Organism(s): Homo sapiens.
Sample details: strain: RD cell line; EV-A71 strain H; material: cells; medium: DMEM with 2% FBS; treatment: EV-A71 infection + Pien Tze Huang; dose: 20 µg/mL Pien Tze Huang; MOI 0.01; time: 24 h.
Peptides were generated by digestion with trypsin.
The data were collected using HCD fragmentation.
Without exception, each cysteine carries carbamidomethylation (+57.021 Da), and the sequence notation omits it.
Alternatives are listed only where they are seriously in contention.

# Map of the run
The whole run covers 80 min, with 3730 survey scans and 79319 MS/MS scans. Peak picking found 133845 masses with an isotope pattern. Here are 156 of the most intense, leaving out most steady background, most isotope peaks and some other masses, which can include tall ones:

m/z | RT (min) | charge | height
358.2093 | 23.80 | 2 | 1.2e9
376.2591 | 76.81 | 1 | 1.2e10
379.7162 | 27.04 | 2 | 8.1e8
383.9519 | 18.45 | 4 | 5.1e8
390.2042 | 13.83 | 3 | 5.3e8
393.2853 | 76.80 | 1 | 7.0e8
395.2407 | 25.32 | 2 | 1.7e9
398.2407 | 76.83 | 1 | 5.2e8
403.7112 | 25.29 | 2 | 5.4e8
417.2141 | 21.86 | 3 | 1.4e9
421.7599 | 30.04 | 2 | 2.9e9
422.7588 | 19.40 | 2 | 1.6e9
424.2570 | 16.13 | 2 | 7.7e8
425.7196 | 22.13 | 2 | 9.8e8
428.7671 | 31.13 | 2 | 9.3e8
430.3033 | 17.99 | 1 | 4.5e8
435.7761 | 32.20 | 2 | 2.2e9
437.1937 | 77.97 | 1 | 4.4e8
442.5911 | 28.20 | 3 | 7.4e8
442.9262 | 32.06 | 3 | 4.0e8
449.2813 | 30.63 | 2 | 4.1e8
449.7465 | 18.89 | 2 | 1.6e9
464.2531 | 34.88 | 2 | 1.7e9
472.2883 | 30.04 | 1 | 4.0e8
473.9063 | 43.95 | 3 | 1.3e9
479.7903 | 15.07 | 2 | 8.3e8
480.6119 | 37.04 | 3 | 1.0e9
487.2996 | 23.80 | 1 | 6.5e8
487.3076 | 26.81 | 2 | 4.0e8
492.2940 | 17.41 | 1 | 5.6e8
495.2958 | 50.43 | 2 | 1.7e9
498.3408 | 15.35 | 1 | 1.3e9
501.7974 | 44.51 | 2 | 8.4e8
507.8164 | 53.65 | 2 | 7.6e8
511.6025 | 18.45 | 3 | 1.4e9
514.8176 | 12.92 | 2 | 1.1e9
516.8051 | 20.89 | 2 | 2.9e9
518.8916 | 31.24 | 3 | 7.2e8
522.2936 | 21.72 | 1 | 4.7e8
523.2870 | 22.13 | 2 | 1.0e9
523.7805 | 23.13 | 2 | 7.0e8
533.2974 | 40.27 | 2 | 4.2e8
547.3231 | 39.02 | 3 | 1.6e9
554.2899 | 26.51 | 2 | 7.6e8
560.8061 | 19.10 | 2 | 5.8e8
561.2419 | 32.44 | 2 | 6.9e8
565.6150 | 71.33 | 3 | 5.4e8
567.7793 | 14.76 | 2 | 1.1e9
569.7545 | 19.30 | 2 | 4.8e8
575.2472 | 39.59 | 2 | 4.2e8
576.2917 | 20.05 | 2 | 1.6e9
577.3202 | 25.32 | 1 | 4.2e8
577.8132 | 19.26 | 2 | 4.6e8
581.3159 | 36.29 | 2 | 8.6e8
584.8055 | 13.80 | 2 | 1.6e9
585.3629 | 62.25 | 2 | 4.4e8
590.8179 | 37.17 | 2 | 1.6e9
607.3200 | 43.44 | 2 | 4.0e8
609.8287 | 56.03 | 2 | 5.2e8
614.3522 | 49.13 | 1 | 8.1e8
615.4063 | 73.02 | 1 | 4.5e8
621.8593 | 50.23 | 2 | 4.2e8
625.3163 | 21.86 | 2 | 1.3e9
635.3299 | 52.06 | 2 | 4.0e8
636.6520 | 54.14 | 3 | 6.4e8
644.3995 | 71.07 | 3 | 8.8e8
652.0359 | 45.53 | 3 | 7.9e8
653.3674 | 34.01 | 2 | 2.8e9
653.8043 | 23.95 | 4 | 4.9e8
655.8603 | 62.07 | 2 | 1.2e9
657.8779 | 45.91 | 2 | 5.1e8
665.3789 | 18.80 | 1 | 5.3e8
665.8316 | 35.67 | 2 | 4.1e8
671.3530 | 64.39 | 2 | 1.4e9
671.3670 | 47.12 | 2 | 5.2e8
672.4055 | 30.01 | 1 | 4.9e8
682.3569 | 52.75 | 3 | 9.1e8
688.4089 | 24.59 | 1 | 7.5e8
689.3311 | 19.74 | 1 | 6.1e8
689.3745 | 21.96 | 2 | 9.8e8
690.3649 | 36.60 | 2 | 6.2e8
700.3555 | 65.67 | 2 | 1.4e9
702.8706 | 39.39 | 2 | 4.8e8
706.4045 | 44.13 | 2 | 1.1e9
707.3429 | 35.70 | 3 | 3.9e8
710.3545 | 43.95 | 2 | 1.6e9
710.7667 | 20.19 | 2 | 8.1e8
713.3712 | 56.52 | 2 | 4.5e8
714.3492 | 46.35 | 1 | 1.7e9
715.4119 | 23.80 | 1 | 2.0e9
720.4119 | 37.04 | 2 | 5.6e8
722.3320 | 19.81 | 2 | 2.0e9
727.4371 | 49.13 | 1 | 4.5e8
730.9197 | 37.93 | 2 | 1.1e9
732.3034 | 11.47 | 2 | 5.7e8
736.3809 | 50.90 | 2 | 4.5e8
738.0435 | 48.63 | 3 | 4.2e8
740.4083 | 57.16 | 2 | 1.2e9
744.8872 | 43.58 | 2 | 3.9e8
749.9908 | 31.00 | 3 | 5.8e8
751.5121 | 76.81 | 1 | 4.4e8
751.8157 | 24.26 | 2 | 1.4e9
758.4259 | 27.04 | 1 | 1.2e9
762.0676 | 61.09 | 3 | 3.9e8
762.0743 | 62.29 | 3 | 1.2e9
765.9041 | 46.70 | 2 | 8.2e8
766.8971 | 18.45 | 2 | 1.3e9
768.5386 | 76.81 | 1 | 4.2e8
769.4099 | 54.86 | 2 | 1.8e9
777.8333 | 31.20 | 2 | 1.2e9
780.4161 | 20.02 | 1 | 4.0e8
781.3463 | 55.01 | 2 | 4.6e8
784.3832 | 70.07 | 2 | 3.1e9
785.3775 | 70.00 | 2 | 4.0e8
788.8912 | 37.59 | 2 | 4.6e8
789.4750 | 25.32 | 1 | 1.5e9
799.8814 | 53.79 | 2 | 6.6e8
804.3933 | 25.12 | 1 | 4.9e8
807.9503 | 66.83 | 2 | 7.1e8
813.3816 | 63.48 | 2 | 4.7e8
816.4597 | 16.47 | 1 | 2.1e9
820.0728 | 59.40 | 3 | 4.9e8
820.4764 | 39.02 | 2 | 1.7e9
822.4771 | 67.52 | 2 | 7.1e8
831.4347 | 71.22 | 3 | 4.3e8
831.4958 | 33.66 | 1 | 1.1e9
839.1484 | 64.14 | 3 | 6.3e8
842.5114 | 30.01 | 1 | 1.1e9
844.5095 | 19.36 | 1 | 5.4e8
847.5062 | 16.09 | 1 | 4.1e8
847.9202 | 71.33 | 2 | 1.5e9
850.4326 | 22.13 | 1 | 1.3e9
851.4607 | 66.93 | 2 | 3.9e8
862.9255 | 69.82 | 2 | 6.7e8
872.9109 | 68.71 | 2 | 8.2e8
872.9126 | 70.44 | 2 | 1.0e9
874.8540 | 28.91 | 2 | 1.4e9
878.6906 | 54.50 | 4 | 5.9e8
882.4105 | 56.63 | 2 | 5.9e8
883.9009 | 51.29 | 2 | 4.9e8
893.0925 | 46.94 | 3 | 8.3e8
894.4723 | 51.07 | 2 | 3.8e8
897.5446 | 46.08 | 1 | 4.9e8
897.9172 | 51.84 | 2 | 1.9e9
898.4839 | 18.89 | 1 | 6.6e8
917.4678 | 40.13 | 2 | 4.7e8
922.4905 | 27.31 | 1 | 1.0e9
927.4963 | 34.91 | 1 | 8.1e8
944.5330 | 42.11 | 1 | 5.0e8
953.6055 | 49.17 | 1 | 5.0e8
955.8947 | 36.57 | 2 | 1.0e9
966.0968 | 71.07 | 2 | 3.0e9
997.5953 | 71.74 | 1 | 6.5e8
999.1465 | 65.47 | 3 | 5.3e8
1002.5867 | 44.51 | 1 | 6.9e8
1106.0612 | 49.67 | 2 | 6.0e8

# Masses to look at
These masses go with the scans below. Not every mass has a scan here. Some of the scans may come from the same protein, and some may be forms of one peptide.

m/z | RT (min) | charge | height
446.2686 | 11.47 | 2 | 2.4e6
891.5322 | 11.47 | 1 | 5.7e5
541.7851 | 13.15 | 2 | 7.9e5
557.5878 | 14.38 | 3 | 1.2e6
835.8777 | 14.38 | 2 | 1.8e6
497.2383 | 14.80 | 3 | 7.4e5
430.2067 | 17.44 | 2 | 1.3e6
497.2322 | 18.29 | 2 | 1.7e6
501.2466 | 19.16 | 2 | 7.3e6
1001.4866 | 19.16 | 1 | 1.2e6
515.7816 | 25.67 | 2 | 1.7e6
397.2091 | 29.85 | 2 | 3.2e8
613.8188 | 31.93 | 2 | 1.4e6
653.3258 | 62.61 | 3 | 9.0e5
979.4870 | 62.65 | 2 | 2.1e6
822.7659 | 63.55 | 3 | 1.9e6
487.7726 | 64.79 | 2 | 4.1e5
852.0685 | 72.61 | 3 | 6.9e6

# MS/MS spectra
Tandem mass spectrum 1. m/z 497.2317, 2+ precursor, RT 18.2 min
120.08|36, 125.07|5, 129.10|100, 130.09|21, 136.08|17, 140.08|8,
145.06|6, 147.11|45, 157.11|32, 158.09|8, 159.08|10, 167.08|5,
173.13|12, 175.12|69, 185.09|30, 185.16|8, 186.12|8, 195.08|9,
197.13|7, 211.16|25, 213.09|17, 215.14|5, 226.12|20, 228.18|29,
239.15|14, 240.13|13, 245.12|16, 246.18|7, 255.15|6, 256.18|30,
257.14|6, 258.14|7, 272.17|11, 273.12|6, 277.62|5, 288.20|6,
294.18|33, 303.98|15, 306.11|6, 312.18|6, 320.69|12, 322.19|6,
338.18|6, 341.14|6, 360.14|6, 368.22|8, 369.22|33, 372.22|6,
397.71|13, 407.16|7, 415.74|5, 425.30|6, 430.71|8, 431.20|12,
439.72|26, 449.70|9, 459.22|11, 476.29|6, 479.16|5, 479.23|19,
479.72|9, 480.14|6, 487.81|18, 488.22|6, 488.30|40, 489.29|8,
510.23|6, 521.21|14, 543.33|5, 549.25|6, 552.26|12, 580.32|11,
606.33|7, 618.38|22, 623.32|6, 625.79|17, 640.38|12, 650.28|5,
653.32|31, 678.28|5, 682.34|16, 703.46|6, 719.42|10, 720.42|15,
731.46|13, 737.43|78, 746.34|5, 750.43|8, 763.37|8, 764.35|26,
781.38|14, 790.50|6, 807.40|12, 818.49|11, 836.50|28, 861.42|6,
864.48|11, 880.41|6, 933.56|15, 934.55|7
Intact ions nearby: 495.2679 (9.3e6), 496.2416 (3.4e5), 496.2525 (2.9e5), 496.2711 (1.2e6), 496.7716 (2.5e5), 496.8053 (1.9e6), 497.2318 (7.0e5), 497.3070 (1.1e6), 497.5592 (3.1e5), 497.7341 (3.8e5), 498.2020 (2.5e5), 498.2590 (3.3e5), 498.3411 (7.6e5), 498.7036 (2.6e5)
Top hit: DPQTEEFK, secure
Protein: 17S U2 SnRNP complex component HTATSF1 (HTATSF1, O43719)
Fragment annotation: F immonium (120.08); y1-H2O+ (129.10); y1-NH3+ (130.09); y1+ (147.11); a2+ (185.09); b2-H2O+ (195.08); b2+ (213.09); y2+ (294.18); b3+ (341.14); internal TEE (360.14); y7-H2O++ (430.71); y7-NH3++ (431.20); y7++ (439.72); precursor-H2O++ (488.22); y4+ (552.26); y5+ (653.32); y6-H2O+ (763.37); y6-NH3+ (764.35)
Another precursor seems to contribute: RVPPPALSR (2+, m/z 496.81): y1+ (175.12); b2+ (256.18); y5+ (543.33); y6+ (640.38); b7+ (731.46); y7+ (737.43); b8+ (818.49); y8+ (836.50)

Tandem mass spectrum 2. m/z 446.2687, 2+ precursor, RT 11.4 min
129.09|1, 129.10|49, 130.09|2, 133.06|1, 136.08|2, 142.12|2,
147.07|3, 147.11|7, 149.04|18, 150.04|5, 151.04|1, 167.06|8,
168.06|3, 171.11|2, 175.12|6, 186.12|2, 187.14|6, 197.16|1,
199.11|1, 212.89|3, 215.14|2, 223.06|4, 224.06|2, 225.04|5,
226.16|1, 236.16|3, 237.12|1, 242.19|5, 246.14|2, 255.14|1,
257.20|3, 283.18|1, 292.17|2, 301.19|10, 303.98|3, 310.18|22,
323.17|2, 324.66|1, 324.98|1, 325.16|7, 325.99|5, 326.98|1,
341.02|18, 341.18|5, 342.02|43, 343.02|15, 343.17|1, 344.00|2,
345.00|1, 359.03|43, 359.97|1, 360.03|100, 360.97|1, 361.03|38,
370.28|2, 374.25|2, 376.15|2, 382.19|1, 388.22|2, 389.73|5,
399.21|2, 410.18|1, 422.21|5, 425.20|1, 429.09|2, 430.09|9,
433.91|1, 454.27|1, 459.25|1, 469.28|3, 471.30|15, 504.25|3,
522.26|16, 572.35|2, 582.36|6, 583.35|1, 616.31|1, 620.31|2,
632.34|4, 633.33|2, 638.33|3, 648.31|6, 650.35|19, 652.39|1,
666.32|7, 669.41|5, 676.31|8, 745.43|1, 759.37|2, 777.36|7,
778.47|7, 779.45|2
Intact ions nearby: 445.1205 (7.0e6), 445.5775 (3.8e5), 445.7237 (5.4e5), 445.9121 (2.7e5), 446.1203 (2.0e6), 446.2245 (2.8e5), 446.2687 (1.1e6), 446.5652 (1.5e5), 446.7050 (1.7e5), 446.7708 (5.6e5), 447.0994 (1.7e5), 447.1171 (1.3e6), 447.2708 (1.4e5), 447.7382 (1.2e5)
Top hit: IKKPDYK, secure
Protein: Large ribosomal subunit protein uL23m (MRPL23, Q16540)
Fragment annotation: y1-H2O+ (129.10); y1-NH3+ (130.09); Y immonium (136.08); y1+ (147.11); b2+ (242.19); y2-H2O+ (292.17); y2+ (310.18); b3+ (370.28); y6++ (389.73); y3+ (425.20); y4-H2O+ (504.25); y4+ (522.26); b5+ (582.36); y5-H2O+ (632.34); y5+ (650.35); b6+ (745.43)

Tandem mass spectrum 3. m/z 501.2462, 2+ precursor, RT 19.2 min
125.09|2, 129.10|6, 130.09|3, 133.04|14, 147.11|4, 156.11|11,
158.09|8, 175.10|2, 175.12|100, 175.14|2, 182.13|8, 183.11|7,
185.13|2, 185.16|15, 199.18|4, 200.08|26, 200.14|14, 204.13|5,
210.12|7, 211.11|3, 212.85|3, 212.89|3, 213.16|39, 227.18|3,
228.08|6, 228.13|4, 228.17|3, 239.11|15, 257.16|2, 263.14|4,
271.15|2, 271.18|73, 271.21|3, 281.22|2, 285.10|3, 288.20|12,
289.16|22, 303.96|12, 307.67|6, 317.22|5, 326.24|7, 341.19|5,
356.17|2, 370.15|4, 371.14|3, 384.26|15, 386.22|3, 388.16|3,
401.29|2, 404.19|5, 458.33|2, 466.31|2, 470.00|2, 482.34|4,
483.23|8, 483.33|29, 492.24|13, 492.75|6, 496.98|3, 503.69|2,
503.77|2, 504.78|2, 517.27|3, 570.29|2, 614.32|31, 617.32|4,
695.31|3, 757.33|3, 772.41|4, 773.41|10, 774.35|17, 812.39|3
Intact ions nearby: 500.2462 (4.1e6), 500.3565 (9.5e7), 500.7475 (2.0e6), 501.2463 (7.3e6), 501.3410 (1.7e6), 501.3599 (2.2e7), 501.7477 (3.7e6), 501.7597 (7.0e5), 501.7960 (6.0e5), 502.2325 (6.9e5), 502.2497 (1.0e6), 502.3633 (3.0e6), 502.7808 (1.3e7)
Top hit: QVCPLDNR, secure
Protein: E3 ubiquitin-protein ligase RBX1 (RBX1, P62877)
Fragment annotation: C(cam) immonium (133.04); y1-NH3+ (158.09); y1+ (175.12); a2+ (200.14); b2-H2O+ (210.12); b2-NH3+ (211.11); b2+ (228.13); y2+ (289.16); y5++ (307.67); b3-H2O+ (370.15); b3-NH3+ (371.14); b3+ (388.16); y3+ (404.19); precursor-H2O++ (492.24); y4+ (517.27); y5+ (614.32); b6-H2O+ (695.31); y6-NH3+ (757.33); y6+ (774.35)

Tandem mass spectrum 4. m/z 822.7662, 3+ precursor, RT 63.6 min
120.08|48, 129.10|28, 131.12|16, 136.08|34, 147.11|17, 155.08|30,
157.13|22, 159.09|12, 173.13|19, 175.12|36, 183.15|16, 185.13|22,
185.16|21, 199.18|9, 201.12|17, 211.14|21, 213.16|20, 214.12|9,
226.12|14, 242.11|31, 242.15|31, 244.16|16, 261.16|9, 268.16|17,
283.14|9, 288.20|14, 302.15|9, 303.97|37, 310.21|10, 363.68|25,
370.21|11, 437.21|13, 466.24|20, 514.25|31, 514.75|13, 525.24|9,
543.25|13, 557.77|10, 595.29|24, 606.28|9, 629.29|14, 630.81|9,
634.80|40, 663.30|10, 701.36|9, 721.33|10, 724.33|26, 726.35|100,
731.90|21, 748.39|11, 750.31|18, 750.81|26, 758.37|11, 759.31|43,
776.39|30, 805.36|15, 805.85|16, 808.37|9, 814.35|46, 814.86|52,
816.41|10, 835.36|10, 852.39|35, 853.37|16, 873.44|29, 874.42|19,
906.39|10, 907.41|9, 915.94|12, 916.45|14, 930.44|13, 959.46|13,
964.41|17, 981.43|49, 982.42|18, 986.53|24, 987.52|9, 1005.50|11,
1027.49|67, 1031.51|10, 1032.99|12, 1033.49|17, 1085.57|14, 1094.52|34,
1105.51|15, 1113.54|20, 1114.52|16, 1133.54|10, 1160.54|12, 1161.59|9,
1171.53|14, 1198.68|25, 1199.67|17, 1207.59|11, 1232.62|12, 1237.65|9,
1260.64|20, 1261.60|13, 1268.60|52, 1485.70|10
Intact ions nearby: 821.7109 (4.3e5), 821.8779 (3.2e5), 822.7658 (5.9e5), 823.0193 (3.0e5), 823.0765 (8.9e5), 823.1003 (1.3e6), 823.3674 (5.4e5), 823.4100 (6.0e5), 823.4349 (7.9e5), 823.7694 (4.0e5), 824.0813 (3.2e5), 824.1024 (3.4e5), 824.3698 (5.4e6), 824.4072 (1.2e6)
Top hit: IVPLPGPPGAEGLPGSPGFPGPQGDR, probable
Protein: Collagen alpha-1(IV) chain (COL4A1, P02462)
Fragment annotation: F immonium (120.08); y1+ (175.12); a2+ (185.16); b2+ (213.16); internal PGA (226.12); internal PGS (242.11); internal LPG (268.16); internal GPQ (283.14); internal PGF (302.15); b3+ (310.21); y7++ (363.68); y8++ (437.21); y10++ (514.25); y11++ (557.77); y13++ (634.80); y7+ (726.35); y9+ (930.44); y10+ (1027.49); y11+ (1114.52); b13+ (1198.68); y13+ (1268.60)
Another precursor seems to contribute: LQQLFNHTMFILEQEEYQR (3+, m/z 823.08): b2+ (242.15); b3+ (370.21); y3+ (466.24); y4+ (595.29); y5+ (724.33); y6+ (852.39); y7+ (981.43); y8+ (1094.52); y9+ (1207.59); y11+ (1485.70)

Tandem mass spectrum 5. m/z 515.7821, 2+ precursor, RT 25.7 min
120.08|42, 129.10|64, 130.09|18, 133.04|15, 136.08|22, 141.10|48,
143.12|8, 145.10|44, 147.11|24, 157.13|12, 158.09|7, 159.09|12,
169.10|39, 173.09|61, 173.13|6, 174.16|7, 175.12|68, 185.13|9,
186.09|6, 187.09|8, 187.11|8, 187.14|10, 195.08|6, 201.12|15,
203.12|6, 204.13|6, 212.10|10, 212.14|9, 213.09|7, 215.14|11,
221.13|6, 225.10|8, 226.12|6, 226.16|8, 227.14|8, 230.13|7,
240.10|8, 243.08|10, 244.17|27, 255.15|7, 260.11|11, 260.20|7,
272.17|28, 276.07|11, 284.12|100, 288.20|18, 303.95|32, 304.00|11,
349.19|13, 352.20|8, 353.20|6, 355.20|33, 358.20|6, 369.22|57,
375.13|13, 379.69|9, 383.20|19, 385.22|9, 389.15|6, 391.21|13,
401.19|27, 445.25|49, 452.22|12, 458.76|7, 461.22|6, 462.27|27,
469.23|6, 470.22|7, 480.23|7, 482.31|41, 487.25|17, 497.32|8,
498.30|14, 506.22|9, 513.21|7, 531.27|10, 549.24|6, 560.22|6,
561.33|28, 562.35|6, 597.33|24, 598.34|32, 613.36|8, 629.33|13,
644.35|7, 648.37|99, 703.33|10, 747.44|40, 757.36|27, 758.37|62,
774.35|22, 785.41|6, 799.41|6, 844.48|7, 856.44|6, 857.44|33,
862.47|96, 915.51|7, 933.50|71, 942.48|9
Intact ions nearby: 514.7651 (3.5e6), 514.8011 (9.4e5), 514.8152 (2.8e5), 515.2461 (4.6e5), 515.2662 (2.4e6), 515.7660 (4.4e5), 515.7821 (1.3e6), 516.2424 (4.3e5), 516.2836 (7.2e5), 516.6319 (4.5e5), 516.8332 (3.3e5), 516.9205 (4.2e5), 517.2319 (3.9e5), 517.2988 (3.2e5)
Top hit: PADVSVISSR, secure
Protein: Small ribosomal subunit protein uS2 (RPSA, P08865) (or a close relative)
Fragment annotation: a2+ (141.10); y1-NH3+ (158.09); b2+ (169.10); y1+ (175.12); y5-H2O++ (272.17); b3+ (284.12); y3+ (349.19); a4+ (355.20); b4+ (383.20); b5-H2O+ (452.22); y4+ (462.27); b5+ (470.22); y5+ (561.33); y6+ (648.37); y7+ (747.44); b9+ (856.44); y8+ (862.47); y9+ (933.50)

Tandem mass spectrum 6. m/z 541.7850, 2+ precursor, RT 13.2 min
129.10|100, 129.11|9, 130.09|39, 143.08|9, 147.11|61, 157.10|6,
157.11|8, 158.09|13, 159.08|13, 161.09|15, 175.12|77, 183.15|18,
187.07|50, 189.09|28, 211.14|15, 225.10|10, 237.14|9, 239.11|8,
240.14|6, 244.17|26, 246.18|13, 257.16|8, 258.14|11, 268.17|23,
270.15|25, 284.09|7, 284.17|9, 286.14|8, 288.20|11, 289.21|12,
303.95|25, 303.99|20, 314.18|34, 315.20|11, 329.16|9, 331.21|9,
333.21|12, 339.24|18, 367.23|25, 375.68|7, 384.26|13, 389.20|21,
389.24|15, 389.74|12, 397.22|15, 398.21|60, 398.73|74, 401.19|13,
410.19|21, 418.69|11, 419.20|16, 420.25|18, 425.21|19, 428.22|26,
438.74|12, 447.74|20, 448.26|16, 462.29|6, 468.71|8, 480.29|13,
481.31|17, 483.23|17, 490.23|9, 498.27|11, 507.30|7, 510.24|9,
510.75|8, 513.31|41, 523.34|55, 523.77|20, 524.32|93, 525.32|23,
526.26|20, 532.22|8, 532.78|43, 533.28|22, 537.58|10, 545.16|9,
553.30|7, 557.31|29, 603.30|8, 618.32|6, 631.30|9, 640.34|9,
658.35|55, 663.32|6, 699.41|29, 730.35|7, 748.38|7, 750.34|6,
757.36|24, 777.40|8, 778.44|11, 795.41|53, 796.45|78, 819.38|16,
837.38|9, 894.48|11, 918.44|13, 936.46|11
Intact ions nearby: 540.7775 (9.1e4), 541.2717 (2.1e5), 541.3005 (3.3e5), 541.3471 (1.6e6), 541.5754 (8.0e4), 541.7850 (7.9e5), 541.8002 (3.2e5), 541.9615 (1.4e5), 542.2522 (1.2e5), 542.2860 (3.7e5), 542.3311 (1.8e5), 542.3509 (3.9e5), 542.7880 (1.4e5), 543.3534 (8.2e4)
Top hit: STVHTHSSVK, secure
Protein: Aminoacyl tRNA synthase complex-interacting multifunctional protein 2 (AIMP2, Q13155)
Fragment annotation: y1-H2O+ (129.10); y1-NH3+ (130.09); y1+ (147.11); a2+ (161.09); b2+ (189.09); y2+ (246.18); b3-H2O+ (270.15); y3-H2O+ (315.20); y3+ (333.21); b7++ (375.68); y7-H2O++ (389.20); a4+ (397.22); y7++ (398.21); b8-H2O++ (410.19); b8++ (419.20); y4+ (420.25); b4+ (425.21); y8-H2O++ (438.74); y8++ (447.74); y9++ (498.27); b5+ (526.26); precursor-H2O++ (532.78); y5+ (557.31); y6-H2O+ (640.34); y6+ (658.35); b6+ (663.32); y7-H2O+ (777.40); y7+ (795.41); b8-H2O+ (819.38); b8+ (837.38); y8+ (894.48); b9-H2O+ (918.44); b9+ (936.46)

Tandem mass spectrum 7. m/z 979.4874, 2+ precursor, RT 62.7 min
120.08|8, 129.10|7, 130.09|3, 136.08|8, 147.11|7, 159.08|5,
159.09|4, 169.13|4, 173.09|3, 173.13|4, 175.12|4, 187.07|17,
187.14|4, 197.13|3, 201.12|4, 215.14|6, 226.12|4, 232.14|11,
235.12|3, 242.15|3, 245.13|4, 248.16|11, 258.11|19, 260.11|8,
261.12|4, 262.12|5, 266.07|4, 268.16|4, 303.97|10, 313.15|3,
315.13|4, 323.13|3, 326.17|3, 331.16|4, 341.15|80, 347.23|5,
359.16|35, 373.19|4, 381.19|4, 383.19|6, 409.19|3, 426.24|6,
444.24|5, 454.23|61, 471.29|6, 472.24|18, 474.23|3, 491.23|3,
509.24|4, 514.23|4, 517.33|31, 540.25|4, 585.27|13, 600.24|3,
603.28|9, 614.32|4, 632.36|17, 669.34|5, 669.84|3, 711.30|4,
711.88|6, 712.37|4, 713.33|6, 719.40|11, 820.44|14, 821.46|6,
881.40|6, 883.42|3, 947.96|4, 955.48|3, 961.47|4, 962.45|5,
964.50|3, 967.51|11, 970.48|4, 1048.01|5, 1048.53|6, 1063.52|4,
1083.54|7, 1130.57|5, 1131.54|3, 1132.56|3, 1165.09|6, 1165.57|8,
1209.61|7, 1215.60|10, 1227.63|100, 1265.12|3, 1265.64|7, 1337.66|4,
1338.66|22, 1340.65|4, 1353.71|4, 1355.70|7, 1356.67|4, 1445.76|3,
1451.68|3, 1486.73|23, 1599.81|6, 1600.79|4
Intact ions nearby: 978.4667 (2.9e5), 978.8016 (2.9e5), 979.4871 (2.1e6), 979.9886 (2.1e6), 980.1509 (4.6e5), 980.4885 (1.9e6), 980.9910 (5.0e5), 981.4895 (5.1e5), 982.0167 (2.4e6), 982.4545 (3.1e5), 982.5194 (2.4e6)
Top hit: DAATIMQPYFTSNGLVTK picked at isotope +1, probable
Protein: Cytoplasmic dynein 1 heavy chain 1 (DYNC1H1, Q14204)
Fragment annotation: F immonium (120.08); y1-H2O+ (129.10); y1-NH3+ (130.09); Y immonium (136.08); y1+ (147.11); a2+ (159.08); internal AT (173.09); internal VT-CO (173.13); b2+ (187.07); internal TI-CO (187.14); internal TI-H2O (197.13); internal VT (201.12); internal TI (215.14); internal QP (226.12); internal IM (245.13); y2+ (248.16); b3+ (258.11); internal MQ (260.11); internal PY (261.12); b4-H2O+ (341.15); y3+ (347.23); b4+ (359.16); internal IMQ (373.19); a5+ (444.24); b5-H2O+ (454.23); b5+ (472.24); internal PYFT (509.24); y5+ (517.33); b6-H2O+ (585.27); b6+ (603.28); y12-NH3++ (669.34); b7-H2O+ (713.33); precursor-NH3++ (970.48); y11-NH3+ (1209.61)

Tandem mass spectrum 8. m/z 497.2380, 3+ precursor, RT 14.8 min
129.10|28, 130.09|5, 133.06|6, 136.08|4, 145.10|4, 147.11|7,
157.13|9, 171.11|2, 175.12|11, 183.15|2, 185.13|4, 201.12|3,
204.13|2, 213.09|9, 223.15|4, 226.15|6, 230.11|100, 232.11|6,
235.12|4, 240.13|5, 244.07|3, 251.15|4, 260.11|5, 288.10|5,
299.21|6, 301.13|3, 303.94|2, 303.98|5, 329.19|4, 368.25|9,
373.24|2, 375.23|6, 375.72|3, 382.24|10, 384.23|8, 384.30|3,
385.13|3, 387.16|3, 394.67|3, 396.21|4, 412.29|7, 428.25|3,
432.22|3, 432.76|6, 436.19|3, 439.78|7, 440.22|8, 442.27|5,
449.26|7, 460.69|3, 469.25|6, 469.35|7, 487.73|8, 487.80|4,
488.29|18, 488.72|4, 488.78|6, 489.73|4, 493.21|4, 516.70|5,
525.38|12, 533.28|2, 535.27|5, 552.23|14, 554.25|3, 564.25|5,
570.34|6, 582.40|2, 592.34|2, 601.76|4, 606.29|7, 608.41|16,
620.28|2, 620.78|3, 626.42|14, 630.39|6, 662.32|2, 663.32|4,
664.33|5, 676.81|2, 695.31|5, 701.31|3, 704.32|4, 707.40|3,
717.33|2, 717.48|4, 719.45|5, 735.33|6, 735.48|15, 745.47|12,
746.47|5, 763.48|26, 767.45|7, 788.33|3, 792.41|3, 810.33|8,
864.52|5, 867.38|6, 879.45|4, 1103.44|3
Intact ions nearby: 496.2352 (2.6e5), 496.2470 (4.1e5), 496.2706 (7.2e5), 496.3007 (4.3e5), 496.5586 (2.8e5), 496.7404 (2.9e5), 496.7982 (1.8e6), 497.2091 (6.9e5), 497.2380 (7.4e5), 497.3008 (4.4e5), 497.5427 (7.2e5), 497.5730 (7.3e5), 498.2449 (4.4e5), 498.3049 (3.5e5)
Top hit: HLDQCEHQIGPR, probable
Protein: Group 3 secretory phospholipase A2 (PLA2G3, Q9NZ20)
Fragment annotation: y1+ (175.12); a2+ (223.15); b2+ (251.15); y3+ (329.19); y4+ (442.27); b7++ (460.69); y8-H2O++ (489.73); y9-NH3++ (554.25); y5+ (570.34); y10++ (620.28); y10++ iso1 (620.78); y11++ (676.81); y6+ (707.40)

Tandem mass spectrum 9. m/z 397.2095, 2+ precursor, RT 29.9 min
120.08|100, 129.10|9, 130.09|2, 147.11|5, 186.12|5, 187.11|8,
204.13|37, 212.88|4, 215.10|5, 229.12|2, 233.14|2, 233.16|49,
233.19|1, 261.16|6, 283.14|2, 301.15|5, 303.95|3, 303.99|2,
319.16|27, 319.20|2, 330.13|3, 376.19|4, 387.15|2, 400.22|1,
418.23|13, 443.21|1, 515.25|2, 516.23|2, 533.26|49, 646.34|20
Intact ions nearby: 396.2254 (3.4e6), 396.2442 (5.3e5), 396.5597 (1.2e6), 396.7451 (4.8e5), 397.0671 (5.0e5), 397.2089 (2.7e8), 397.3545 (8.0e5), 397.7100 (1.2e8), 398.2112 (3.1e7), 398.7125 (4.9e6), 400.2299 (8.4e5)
Top hit: FIDTT(-18.01)SK, outside chance or FIDT(-18.01)TSK, outside chance or FIDTTS(-18.01)K, outside chance
Protein: Large ribosomal subunit protein uL3 (RPL3, P39023) (or a close relative)
Fragment annotation under the best match: F immonium (120.08); y1-H2O+ (129.10); y1-NH3+ (130.09); y1+ (147.11); internal ID (229.12); a2+ (233.16); b2+ (261.16); b3+ (376.19); internal DTT(-18.01)S (387.15); y4-H2O+ (400.22); y4+ (418.23); y5-H2O+ (515.25); y5-NH3+ (516.23); y5+ (533.26); y6+ (646.34)

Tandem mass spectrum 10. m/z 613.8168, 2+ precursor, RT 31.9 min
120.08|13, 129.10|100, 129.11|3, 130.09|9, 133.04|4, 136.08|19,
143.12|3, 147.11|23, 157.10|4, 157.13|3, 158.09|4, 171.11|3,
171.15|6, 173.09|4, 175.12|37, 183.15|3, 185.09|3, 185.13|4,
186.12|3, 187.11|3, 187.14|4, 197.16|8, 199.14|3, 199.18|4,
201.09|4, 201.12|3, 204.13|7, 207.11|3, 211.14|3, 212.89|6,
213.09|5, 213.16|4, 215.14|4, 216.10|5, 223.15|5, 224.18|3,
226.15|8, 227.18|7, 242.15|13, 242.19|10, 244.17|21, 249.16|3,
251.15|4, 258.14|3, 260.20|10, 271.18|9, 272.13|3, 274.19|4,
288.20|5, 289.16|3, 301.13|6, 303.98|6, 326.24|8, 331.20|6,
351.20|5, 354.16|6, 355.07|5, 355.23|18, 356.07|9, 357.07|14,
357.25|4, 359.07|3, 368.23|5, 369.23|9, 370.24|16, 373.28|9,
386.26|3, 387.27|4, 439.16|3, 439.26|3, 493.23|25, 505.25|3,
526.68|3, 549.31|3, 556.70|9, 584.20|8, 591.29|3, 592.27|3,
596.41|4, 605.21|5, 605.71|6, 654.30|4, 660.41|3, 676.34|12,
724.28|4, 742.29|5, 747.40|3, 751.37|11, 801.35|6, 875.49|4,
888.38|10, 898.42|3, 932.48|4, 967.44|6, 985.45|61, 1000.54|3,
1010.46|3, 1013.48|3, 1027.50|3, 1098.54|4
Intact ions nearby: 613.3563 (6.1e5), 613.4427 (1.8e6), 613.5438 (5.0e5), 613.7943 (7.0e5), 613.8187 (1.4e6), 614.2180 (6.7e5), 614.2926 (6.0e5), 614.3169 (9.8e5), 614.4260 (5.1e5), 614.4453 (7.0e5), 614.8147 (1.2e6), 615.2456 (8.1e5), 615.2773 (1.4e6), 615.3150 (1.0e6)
Top hit: KIPSFCYSPK, secure
Protein: Tissue factor pathway inhibitor 2 (TFPI2, P48307)
Fragment annotation: F immonium (120.08); y1-H2O+ (129.10); y1-NH3+ (130.09); C(cam) immonium (133.04); Y immonium (136.08); y1+ (147.11); b2-H2O+ (224.18); y2-H2O+ (226.15); b2+ (242.19); y2+ (244.17); y3+ (331.20); y8++ (493.23); y5+ (654.30); internal PSFCYS (742.29); y6+ (801.35); y7+ (888.38); y8-H2O+ (967.44); y8+ (985.45); y9+ (1098.54)

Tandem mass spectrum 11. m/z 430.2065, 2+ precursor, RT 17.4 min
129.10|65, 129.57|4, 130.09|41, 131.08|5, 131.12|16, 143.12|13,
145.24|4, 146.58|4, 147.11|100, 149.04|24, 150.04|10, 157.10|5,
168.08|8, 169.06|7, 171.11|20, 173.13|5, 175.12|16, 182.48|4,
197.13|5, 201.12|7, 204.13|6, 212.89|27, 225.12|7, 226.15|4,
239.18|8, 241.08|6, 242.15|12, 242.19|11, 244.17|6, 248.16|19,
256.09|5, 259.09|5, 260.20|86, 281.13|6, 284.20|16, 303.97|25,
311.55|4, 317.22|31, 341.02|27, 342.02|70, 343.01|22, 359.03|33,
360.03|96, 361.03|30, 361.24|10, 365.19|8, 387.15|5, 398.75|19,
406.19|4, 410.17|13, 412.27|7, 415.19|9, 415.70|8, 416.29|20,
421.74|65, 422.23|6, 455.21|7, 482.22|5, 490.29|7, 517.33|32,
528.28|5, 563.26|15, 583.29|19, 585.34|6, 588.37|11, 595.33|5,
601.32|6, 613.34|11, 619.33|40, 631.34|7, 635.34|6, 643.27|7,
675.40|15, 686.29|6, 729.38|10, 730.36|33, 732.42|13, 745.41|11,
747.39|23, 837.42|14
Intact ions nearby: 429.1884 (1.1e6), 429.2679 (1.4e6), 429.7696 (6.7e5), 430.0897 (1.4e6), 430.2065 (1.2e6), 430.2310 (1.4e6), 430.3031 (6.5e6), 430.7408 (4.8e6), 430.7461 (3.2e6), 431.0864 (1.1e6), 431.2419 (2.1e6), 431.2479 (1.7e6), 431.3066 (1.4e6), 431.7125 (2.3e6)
Top hit: (-17.03)-QEEELTK, secure
Protein: UBX domain-containing protein 4 (UBXN4, Q92575)
Fragment annotation: y1-H2O+ (129.10); y1-NH3+ (130.09); y1+ (147.11); b2+ (241.08); y2+ (248.16); y3+ (361.24); y4+ (490.29); y5-H2O+ (601.32); y5+ (619.33); y6-H2O+ (730.36)

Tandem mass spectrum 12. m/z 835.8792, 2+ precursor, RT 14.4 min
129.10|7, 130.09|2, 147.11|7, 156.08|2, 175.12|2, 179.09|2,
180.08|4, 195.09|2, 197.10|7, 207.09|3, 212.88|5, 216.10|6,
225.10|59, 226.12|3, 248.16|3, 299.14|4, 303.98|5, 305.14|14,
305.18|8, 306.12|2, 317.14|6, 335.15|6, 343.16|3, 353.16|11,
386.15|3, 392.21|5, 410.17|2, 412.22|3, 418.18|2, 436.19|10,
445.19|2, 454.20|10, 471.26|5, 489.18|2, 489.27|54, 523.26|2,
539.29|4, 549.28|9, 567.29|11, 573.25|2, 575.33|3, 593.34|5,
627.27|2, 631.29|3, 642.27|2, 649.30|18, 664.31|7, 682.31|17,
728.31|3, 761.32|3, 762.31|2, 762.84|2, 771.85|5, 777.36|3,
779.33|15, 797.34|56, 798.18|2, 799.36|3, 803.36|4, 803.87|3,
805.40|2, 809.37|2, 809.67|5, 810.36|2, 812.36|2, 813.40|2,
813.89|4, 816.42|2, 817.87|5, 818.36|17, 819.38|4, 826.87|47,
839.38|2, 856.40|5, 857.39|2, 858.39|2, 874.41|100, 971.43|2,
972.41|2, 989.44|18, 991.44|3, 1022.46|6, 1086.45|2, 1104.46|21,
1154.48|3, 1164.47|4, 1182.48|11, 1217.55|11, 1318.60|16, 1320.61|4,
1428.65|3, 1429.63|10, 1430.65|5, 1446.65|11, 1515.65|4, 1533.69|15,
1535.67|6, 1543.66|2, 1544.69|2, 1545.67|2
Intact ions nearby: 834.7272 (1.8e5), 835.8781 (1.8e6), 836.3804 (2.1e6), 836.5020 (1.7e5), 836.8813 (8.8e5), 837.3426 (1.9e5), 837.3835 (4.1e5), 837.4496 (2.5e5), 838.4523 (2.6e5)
Top hit: HSQTIDDPQCPSGTK, secure
Protein: Collagen alpha-1(IV) chain (COL4A1, P02462)
Fragment annotation: y1-H2O+ (129.10); y1-NH3+ (130.09); y1+ (147.11); a2+ (197.10); b2-H2O+ (207.09); internal SQ (216.10); b2+ (225.10); y2+ (248.16); y3+ (305.18); b3-H2O+ (335.15); internal PSGT (343.16); b3+ (353.16); internal PQC (386.15); y4+ (392.21); b4-H2O+ (436.19); internal TIDD (445.19); b4+ (454.20); y5-H2O+ (471.26); y5+ (489.27); a5+ (539.29); b5-H2O+ (549.28); b5+ (567.29); y6-H2O+ (631.29); y6+ (649.30); b6-H2O+ (664.31); b6+ (682.31); y7+ (777.36); b7-H2O+ (779.33); b7+ (797.34); precursor-H2O++ (826.87); y8-H2O+ (856.40); y8-NH3+ (857.39); y8-NH3+ iso1 (858.39); y8+ (874.41); y9-H2O+ (971.43); y9-NH3+ (972.41); y9+ (989.44); y10-H2O+ (1086.45); y10+ (1104.46); b10-H2O+ (1164.47); b10+ (1182.48); y11+ (1217.55); y12+ (1318.60); y13-H2O+ (1428.65); y13-NH3+ (1429.63); y13+ (1446.65); y14+ (1533.69)

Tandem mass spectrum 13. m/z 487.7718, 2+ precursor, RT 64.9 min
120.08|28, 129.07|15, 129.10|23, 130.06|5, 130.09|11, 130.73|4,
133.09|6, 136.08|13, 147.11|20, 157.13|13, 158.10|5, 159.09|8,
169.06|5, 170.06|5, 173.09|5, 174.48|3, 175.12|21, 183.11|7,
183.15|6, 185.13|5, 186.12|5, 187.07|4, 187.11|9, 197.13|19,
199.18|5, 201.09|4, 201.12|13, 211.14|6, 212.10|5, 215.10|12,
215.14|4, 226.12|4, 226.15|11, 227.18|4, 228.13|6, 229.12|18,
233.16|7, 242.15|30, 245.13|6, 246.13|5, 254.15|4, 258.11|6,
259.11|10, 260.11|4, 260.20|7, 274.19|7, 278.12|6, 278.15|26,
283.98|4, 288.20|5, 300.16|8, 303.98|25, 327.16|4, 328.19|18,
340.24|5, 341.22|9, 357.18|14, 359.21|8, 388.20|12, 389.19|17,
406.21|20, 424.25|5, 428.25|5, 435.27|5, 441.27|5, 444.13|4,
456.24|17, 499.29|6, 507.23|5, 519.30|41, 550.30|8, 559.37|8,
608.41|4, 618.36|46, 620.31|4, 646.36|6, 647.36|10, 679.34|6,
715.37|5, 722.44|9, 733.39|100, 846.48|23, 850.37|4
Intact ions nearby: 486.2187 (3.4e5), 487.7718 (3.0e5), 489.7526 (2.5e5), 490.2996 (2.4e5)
Top hit: GALDVLQMK, secure
Protein: Small ribosomal subunit protein uS2 (RPSA, P08865) (or a close relative)
Fragment annotation: b2+ (129.07); y1-H2O+ (129.10); y1-NH3+ (130.09); y1+ (147.11); internal AL-CO (157.13); internal AL (185.13); internal DV-CO (187.11); internal LD-CO (201.12); internal DV (215.10); internal LD (229.12); b3+ (242.15); y2+ (278.15); internal ALD (300.16); internal LDV (328.19); internal VLQ (341.22); b4+ (357.18); y3-H2O+ (388.20); y3-NH3+ (389.19); y3+ (406.21); a5+ (428.25); internal LDVL (441.27); b5+ (456.24); y4+ (519.30); y5+ (618.36); y6-H2O+ (715.37); y6+ (733.39); y7+ (846.48)

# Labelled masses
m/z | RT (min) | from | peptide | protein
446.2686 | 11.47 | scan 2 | IKKPDYK | MRPL23
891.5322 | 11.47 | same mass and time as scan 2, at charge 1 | IKKPDYK | MRPL23
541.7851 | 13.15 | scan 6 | STVHTHSSVK | AIMP2
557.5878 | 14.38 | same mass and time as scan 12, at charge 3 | HSQTIDDPQCPSGTK | COL4A1
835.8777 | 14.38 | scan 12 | HSQTIDDPQCPSGTK | COL4A1
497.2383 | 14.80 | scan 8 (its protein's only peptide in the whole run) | HLDQCEHQIGPR | PLA2G3 (rests on one peptide)
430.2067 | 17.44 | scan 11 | (-17.03)-QEEELTK | UBXN4
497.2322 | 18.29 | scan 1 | DPQTEEFK | HTATSF1
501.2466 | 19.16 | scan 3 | QVCPLDNR | RBX1
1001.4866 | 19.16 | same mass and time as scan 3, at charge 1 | QVCPLDNR | RBX1
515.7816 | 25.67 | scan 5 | PADVSVISSR | RPSA (or a close relative)
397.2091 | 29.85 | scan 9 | FIDTT(-18.01)SK (site uncertain) | RPL3 (or a close relative)
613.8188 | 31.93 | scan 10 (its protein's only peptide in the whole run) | KIPSFCYSPK | TFPI2 (rests on one peptide)
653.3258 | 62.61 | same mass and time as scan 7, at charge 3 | DAATIMQPYFTSNGLVTK picked at isotope +1 | DYNC1H1
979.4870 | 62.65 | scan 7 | DAATIMQPYFTSNGLVTK picked at isotope +1 | DYNC1H1
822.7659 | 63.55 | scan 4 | IVPLPGPPGAEGLPGSPGFPGPQGDR | COL4A1
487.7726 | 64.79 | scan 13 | GALDVLQMK | RPSA (or a close relative)
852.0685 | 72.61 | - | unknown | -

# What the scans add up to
- Scans 4 and 12: 2 peptides of Collagen alpha-1(IV) chain (COL4A1, P02462). These scans cover residues 641-666 and 1451-1465 of its 1669 residues.
- Scans 5 and 13: 2 peptides of Small ribosomal subunit protein uS2 (RPSA, P08865). These scans cover residues 3-11 and 71-80 of its 295 residues. Each could also come from a close relative.